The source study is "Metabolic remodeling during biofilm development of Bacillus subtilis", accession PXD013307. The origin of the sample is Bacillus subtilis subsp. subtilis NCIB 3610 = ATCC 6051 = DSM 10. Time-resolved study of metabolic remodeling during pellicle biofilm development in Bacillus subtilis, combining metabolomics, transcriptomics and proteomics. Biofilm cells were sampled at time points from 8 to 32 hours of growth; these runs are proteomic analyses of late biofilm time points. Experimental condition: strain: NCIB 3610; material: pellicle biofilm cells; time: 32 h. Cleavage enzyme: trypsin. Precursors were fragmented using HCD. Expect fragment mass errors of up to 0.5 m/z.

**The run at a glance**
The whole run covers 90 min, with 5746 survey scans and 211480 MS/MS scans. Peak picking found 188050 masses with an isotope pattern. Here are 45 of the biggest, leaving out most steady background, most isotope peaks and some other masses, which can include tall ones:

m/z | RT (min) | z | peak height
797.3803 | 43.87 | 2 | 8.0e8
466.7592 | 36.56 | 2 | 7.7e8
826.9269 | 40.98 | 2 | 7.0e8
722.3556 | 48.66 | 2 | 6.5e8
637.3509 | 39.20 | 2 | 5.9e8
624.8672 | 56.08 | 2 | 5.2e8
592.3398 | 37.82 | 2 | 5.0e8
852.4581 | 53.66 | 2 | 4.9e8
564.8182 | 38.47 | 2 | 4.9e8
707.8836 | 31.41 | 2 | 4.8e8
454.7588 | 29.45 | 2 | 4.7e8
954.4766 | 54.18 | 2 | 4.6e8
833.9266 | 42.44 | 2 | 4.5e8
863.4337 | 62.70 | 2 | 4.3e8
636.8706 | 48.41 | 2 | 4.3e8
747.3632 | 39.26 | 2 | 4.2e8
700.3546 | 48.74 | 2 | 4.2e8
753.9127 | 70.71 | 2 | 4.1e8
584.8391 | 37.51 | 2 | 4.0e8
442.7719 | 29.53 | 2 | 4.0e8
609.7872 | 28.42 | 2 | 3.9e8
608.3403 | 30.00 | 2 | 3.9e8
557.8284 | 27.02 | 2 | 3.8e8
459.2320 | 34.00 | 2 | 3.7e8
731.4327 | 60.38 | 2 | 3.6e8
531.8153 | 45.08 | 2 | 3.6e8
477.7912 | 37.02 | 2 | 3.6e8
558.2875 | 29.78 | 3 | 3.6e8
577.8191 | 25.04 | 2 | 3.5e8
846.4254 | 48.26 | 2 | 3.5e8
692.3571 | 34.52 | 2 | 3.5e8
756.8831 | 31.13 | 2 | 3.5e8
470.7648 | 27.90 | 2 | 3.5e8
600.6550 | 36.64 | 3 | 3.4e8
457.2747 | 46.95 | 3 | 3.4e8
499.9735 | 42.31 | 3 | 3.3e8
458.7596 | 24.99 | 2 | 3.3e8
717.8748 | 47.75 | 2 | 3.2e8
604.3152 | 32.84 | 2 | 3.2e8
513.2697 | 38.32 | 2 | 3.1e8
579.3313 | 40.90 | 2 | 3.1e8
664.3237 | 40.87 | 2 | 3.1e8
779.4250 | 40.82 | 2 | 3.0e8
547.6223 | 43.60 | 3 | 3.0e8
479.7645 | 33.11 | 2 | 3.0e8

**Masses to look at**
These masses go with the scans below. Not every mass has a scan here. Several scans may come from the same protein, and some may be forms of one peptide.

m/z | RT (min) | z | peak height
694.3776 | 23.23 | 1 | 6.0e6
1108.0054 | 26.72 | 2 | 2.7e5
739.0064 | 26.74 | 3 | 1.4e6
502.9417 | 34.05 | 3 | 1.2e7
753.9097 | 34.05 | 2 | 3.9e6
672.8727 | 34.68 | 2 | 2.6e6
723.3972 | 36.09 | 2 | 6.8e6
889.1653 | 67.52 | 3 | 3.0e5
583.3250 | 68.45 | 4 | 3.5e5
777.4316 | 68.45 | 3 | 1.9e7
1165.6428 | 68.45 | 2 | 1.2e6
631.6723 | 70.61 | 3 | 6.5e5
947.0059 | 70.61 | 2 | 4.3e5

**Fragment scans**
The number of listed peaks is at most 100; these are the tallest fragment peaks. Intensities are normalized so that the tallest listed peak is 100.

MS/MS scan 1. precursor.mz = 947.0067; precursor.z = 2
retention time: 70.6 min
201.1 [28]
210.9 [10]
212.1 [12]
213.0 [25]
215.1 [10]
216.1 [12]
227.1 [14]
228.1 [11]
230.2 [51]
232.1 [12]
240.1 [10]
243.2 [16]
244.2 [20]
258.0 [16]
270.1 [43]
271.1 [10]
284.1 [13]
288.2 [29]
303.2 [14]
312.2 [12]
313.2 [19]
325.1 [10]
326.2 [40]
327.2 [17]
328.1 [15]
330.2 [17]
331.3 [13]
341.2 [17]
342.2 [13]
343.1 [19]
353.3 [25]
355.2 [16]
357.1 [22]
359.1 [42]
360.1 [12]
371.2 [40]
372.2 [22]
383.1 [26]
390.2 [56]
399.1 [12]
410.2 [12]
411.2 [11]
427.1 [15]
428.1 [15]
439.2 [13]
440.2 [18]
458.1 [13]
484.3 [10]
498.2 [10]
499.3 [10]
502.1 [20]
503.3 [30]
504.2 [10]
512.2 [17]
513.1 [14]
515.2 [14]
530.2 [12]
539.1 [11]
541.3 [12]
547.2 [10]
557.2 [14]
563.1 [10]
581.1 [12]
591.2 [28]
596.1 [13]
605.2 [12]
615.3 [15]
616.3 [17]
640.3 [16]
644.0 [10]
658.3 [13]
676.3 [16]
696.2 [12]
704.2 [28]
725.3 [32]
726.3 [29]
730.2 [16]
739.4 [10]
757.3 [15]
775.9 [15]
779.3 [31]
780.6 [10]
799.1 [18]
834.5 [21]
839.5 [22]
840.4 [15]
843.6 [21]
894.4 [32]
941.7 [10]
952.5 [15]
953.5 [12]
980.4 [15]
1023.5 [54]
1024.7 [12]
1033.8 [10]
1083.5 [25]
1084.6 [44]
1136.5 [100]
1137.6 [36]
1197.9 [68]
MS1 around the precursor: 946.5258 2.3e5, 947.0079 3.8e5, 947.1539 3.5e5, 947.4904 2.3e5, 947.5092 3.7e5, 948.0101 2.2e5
Peak labels:
mz,ion
1136.5,y10
390.2,y4
1023.5,y9
270.1,b3-H2O
1137.6,y10 isotope
894.4,y8
779.3,y7
503.3,y5
288.2,b3
201.1,b2
383.1,b4-H2O
512.2,b5-H2O or y9^2
616.3,y6
640.3,b6-H2O
757.3,b7
303.2,y3
658.3,b6
1024.7,y9 isotope
530.2,b5
232.1,y2
215.1,y2-NH3
739.4,b7-H2O
504.2,y5 isotope
Top candidate: SLSLEQVLEDYIISAGR, firm
Source protein: Probable murein peptide carboxypeptidase (ykfA, O34851)

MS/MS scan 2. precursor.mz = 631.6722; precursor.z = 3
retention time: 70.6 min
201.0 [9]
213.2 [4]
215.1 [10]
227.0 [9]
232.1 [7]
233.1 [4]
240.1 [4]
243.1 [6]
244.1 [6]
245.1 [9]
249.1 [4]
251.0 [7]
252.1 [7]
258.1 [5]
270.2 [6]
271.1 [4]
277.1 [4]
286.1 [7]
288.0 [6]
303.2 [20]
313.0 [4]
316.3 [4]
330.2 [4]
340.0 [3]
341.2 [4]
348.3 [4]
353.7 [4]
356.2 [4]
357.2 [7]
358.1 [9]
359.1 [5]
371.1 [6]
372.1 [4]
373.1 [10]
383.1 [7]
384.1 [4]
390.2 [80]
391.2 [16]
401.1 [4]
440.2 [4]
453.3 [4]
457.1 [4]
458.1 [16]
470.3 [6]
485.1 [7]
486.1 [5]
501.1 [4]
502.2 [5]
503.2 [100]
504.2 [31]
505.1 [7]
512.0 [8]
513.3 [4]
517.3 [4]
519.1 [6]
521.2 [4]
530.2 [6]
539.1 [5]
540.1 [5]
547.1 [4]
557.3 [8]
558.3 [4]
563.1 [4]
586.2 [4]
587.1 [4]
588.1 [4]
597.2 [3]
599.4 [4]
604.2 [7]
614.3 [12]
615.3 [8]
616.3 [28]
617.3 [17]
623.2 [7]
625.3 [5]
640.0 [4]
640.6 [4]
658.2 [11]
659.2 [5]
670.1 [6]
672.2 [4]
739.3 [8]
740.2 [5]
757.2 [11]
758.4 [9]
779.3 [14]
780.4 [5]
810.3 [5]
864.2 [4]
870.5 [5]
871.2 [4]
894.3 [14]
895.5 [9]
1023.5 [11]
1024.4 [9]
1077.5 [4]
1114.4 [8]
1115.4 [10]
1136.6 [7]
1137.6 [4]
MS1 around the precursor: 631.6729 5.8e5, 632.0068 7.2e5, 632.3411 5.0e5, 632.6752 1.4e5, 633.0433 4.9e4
The same neutral mass as scan 1, in a different charge state and at about the same time. Recurring here: that scan's y3, y4, y5, y6, y7, y8, y9 and y10.
Peak labels:
mz,ion
503.2,y5
390.2,y4
504.2,y5 isotope
616.3,y6
303.2,y3
391.2,y4 isotope
779.3,y7
894.3,y8
1023.5,y9
757.2,b7
658.2,b6
373.1,y4-NH3 or a4
215.1,y2-NH3
201.0,b2
1024.4,y9 isotope
895.5,y8 isotope
739.3,b7-H2O
1114.4,b10
1136.6,y10
232.1,y2
288.0,b3
530.2,b5
659.2,b6 isotope
780.4,y7 isotope
870.5,b8
401.1,b4
1137.6,y10 isotope
Top candidate: SLSLEQVLEDYIISAGR, firm
Source protein: Probable murein peptide carboxypeptidase (ykfA, O34851)

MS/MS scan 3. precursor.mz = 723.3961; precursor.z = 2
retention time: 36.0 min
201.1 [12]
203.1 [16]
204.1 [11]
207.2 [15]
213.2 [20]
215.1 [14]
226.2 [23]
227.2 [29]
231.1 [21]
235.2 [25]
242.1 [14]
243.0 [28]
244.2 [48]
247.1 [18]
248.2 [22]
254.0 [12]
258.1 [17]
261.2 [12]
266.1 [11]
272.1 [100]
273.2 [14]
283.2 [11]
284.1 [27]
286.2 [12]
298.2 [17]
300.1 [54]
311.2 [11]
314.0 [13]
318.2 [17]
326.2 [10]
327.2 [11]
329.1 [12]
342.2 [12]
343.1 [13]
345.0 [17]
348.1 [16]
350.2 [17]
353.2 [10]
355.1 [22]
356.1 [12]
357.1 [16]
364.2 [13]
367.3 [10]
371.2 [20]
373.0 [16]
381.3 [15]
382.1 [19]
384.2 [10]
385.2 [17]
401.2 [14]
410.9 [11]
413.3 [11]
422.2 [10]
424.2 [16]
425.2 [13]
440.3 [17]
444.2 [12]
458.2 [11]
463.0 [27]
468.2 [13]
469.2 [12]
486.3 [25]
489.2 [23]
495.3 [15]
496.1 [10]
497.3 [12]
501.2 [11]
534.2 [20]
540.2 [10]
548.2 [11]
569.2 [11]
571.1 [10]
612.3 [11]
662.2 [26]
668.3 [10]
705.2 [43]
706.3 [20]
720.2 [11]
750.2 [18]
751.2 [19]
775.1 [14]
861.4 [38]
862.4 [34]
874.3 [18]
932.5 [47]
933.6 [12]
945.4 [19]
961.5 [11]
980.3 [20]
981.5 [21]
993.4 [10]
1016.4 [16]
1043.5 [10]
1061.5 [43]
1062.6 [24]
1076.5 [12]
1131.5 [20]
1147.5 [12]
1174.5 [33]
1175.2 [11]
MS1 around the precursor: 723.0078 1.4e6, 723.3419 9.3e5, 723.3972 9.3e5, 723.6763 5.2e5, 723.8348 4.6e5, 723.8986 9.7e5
Peak labels:
mz,ion
272.1,b3
244.2,a3
932.5,y10
1061.5,y11
705.2,y7
861.4,y9
1174.5,y12
1062.6,y11 isotope
489.2,y5
248.2,y2
706.3,y7 isotope
385.2,b4
343.1,y3-H2O
933.6,y10 isotope
254.0,b3-H2O
1043.5,y11-H2O
367.3,b4-H2O
Top candidate: TAVIEAGVSEGALKT, firm
Source protein: Probable murein peptide carboxypeptidase (ykfA, O34851)

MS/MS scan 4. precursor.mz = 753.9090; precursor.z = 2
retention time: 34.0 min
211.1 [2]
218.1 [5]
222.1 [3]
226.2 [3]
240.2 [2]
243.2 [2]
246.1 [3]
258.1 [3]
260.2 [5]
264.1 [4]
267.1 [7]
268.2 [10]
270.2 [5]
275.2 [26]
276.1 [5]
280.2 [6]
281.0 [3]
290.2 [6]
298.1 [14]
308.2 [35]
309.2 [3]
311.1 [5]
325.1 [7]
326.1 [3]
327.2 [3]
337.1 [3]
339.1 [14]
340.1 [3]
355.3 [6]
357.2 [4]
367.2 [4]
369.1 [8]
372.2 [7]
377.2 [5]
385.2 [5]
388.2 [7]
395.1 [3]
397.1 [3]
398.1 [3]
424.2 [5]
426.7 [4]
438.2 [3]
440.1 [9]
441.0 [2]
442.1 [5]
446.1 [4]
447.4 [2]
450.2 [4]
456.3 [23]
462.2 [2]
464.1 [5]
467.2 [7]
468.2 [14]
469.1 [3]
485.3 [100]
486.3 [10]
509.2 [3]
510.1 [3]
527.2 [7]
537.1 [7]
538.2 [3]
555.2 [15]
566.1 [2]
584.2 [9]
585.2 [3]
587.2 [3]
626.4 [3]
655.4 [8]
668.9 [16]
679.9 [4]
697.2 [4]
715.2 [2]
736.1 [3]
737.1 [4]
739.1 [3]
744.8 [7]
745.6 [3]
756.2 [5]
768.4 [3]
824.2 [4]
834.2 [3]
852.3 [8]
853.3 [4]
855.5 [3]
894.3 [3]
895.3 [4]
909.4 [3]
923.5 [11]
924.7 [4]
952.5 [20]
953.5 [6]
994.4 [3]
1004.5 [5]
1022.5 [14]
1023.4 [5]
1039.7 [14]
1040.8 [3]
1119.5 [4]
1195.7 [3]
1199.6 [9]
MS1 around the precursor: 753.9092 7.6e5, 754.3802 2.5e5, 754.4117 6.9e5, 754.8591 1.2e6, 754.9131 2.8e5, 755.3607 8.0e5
Peak labels:
mz,ion
485.3,y5
308.2,b3
275.2,y3
952.5,y10
668.9,y13^2
555.2,b5
1039.7,y11
1022.5,b10
468.2,b4
923.5,b9
486.3,y5 isotope
584.2,y6
1199.6,y12
440.1,a4
655.4,y7
852.3,b8
388.2,y4
537.1,b5-H2O
527.2,a5
953.5,y10 isotope
290.2,b3-H2O
280.2,a3
1023.4,b10 isotope
218.1,y2
1004.5,b10-H2O
1119.5,b11
924.7,b9 isotope
450.2,b4-H2O
853.3,b8 isotope
469.1,b4 isotope
1040.8,y11 isotope
258.1,y3-NH3
855.5,y9
585.2,y6 isotope
Top candidate: IGHC[Carbamidomethyl]SPSIAVPIGAK, firm
Source protein: Probable murein peptide carboxypeptidase (ykfA, O34851)

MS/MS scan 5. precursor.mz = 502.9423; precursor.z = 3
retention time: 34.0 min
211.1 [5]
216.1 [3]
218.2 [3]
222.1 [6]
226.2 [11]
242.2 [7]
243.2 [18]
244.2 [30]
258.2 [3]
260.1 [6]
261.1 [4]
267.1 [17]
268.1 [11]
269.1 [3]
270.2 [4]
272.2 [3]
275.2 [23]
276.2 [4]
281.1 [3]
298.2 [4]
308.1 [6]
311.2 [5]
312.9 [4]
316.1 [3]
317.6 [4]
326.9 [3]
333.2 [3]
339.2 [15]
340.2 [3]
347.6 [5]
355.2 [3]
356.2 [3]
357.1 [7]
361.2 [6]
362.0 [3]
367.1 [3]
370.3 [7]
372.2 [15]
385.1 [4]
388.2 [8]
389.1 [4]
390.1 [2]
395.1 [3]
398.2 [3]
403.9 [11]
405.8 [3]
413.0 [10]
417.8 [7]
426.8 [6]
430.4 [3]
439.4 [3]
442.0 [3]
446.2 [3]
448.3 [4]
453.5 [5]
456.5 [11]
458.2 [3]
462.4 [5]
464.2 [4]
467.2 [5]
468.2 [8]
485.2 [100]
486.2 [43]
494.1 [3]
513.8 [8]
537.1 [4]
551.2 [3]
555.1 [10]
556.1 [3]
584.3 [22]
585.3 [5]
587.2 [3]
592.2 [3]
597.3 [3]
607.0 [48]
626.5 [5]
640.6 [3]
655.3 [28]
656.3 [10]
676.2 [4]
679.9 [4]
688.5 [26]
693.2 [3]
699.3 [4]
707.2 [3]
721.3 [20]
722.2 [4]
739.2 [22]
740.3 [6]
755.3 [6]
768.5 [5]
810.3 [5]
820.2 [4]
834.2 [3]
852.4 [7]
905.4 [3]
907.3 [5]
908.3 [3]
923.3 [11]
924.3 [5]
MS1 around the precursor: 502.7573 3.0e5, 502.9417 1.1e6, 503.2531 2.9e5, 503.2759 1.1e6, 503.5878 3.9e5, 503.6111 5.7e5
Same neutral mass as scan 4, at another charge and at about the same time. Recurring here: that scan's b5, b8, b9, y3, y4, y5, y6 and y7.
Peak labels:
mz,ion
485.2,y5
486.2,y5 isotope
655.3,y7
688.5,y14-H2O^2
275.2,y3
739.2,b7
584.3,y6
721.3,b7-H2O
243.2,y5^2
923.3,b9
555.1,b5
656.3,y7 isotope
388.2,y4
852.4,b8
740.3,b7 isotope
308.1,b3
768.5,y8
924.3,b9 isotope
585.3,y6 isotope
722.2,b7-H2O isotope
556.1,b5 isotope
Top candidate: IGHC[Carbamidomethyl]SPSIAVPIGAK, firm
Source protein: Probable murein peptide carboxypeptidase (ykfA, O34851)

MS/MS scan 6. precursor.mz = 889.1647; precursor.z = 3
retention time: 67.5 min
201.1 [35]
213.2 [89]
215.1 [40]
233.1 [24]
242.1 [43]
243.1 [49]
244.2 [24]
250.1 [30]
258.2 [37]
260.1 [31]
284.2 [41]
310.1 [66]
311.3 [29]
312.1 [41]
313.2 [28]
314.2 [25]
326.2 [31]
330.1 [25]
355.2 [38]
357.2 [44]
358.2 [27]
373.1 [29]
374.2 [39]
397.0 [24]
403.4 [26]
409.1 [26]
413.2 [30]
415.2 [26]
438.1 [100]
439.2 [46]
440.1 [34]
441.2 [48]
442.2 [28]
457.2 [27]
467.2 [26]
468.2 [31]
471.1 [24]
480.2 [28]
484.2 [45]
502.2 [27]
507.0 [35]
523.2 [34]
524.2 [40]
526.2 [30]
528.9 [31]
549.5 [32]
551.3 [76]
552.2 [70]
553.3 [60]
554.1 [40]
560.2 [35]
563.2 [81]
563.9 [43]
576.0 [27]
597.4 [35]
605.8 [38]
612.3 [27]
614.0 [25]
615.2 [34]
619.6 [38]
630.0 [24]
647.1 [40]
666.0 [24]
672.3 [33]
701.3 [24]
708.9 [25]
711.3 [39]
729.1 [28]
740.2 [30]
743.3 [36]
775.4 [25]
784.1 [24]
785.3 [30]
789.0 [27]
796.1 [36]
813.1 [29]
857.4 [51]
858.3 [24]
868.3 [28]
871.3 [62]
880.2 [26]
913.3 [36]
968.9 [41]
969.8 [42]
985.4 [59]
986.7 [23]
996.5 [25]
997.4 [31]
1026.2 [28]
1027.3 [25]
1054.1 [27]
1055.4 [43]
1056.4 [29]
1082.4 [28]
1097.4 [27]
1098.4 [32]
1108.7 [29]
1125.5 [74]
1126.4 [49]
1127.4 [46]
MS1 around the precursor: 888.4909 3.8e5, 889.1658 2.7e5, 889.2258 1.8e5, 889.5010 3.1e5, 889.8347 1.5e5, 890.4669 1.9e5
Peak labels:
mz,ion
213.2,b2
1125.5,b10
985.4,y8
857.4,y7
1126.4,b10 isotope
484.2,y4-H2O
242.1,y2-H2O
374.2,y3
743.3,y6
615.2,y5
1098.4,y9
997.4,b9
260.1,y2
326.2,b3
413.2,b4
868.3,b8
1026.2,b18^2
1082.4,b19^2
502.2,y4
858.3,y7 isotope
Top candidate: LVLSK[Butyryl]EGAEQIISEIQNQLQNLK, fair
Source protein: Transition state regulatory protein AbrB (abrB, P08874), if the peptide is right

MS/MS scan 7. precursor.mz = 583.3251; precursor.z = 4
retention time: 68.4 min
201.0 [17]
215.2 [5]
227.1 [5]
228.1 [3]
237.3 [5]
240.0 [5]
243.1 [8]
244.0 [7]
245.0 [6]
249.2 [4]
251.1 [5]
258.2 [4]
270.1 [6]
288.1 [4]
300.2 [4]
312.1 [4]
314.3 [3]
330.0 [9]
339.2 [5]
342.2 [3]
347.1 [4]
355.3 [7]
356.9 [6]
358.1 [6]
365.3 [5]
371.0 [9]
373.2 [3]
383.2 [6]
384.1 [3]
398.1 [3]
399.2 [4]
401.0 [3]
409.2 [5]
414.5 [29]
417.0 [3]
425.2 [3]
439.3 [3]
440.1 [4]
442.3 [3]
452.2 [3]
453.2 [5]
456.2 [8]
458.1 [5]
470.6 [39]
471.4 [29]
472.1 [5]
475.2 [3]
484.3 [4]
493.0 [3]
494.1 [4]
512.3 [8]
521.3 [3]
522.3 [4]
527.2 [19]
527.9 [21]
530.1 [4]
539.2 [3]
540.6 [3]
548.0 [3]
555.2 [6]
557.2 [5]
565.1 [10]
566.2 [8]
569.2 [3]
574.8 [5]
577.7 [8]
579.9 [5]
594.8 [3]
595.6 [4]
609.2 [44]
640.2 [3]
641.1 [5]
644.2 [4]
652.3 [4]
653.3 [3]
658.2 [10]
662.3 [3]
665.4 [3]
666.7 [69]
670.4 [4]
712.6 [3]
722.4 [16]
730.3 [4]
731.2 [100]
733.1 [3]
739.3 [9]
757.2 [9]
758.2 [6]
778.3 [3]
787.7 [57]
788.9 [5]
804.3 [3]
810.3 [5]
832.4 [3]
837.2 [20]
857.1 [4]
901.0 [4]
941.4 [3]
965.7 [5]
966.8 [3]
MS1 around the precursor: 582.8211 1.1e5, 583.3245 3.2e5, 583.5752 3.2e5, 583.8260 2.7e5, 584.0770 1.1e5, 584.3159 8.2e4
Relative to scan 1, this peptide measures about 437.27 Da heavier. The peaks in common include that scan's b2, b5, b6 and b7.
Peak labels:
mz,ion
731.2,y13^2
666.7,y12^2
787.7,y14^2
609.2,y11^2
470.6,y9^2
414.5,y8^2
837.2,y15^2
527.2,y10^2
201.0,b2
722.4,y7-H2O or y13-NH3^2
658.2,b6
757.2,b7
371.0,y7^2
739.3,b7-H2O
456.2,y4
530.1,b5
Top candidate: SLSLEQVLEDYIISAGRPALR, firm
Source protein: Probable murein peptide carboxypeptidase (ykfA, O34851)

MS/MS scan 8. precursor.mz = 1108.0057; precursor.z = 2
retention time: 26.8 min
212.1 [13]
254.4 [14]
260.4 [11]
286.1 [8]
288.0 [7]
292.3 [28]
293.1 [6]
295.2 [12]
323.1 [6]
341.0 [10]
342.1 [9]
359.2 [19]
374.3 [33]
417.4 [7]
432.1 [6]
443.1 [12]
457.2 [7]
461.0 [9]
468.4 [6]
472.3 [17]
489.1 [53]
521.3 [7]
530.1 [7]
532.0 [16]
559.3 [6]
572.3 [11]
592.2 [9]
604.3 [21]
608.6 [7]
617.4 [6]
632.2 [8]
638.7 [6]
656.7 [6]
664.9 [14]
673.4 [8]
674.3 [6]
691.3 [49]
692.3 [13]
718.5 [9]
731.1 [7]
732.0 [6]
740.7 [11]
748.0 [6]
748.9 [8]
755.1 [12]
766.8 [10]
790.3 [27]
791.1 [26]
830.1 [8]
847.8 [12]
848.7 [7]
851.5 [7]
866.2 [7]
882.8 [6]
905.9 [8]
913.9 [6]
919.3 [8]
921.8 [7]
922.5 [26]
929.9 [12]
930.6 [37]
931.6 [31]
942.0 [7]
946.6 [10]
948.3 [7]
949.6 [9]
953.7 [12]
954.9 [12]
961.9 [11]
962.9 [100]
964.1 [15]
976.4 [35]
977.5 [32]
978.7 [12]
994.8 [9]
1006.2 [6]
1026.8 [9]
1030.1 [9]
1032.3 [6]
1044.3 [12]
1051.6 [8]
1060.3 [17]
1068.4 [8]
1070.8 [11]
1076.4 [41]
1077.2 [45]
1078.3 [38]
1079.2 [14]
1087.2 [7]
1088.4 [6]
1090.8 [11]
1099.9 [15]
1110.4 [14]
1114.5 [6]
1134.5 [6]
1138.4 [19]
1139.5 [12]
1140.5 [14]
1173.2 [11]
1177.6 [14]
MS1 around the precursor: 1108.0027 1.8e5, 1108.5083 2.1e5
Peak labels:
mz,ion
962.9,y17^2
489.1,y4
691.3,y6
1077.2,y10
1078.3,y10 isotope
976.4,y9
374.3,y3
292.3,b2
790.3,y7
604.3,y5
1138.4,b9
472.3,y4-NH3
692.3,y6 isotope
1139.5,b9 isotope
260.4,y2
632.2,b5-H2O
919.3,y8
913.9,y16^2
Top candidate: YKPNM[Oxidation]TC[Carbamidomethyl]QVTGEVSDDNLK, firm
Source protein: Transition state regulatory protein AbrB (abrB, P08874)

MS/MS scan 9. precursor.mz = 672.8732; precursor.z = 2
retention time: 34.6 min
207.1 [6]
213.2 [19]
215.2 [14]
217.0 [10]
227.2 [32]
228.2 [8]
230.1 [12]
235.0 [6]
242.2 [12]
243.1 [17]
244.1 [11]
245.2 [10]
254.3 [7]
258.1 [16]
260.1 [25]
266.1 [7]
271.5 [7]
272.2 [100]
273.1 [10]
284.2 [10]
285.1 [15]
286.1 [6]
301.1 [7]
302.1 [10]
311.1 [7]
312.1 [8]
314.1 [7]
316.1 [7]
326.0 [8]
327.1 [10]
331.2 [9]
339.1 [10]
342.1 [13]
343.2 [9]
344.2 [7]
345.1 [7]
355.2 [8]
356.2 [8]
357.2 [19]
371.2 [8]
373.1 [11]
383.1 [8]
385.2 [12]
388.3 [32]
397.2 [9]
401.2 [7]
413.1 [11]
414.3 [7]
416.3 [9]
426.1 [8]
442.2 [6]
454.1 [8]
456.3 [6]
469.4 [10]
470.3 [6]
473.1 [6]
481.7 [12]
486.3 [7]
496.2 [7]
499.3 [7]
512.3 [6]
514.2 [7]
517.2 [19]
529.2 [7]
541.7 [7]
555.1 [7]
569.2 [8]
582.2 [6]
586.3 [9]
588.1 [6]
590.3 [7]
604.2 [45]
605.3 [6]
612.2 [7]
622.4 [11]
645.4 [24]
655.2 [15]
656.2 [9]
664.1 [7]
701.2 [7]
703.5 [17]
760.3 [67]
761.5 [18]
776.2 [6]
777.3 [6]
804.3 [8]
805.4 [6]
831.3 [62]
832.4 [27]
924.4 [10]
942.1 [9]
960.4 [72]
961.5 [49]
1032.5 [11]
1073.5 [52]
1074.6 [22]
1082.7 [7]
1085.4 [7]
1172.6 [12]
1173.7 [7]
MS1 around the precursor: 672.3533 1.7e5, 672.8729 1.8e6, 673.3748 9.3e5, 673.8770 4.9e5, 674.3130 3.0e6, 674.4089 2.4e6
Against scan 3, this peptide measures about 101.05 Da lighter. Shared peaks include scan 3's b3 and b4. Shifted by that mass: that scan's y5 to 388.3 (y4 here), y7 to 604.2 (y6 here), y9 to 760.3 (y8 here), y10 to 831.3 (y9 here), y11 to 960.4 (y10 here).
Peak labels:
mz,ion
272.2,b3
960.4,y10
760.3,y8
831.3,y9
1073.5,y11
961.5,y10 isotope
604.2,y6
388.3,y4
832.4,y9 isotope
260.1,y2
1074.6,y11 isotope
357.2,a4
517.2,y5
761.5,y8 isotope
703.5,y7
243.1,y2-NH3
1172.6,y12
385.2,b4
242.2,y2-H2O
622.4,y13^2
416.3,y9^2
331.2,y3
586.3,y6-H2O
371.2,y4-NH3
514.2,b5
1085.4,b12
314.1,y3-NH3
496.2,b5-H2O
486.3,a5
1173.7,y12 isotope
499.3,y5-H2O
605.3,y6 isotope
Top candidate: TAVIEAGVSEGALK, firm
Source protein: Probable murein peptide carboxypeptidase (ykfA, O34851)

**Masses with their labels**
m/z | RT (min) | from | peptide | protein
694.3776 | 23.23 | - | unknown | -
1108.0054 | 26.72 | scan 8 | YKPNM[Oxidation]TC[Carbamidomethyl]QVTGEVSDDNLK | abrB
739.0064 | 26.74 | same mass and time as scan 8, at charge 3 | YKPNM[Oxidation]TC[Carbamidomethyl]QVTGEVSDDNLK | abrB
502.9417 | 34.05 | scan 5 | IGHC[Carbamidomethyl]SPSIAVPIGAK | ykfA
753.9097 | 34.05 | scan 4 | IGHC[Carbamidomethyl]SPSIAVPIGAK | ykfA
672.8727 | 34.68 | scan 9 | TAVIEAGVSEGALK | ykfA
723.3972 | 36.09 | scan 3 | TAVIEAGVSEGALKT | ykfA
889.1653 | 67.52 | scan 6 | LVLSK[Butyryl]EGAEQIISEIQNQLQNLK (uncertain) | abrB, if the peptide is right
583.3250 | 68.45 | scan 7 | SLSLEQVLEDYIISAGRPALR | ykfA
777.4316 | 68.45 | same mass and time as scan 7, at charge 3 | SLSLEQVLEDYIISAGRPALR | ykfA
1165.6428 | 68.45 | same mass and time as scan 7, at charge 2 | SLSLEQVLEDYIISAGRPALR | ykfA
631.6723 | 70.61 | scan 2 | SLSLEQVLEDYIISAGR | ykfA
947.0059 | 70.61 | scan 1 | SLSLEQVLEDYIISAGR | ykfA

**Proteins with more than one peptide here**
- Scans 1, 2, 3, 4, 5, 7 and 9: 5 peptides of Probable murein peptide carboxypeptidase (ykfA, O34851). These scans cover residues 258-278, 282-296 and 305-319 of its 319 residues.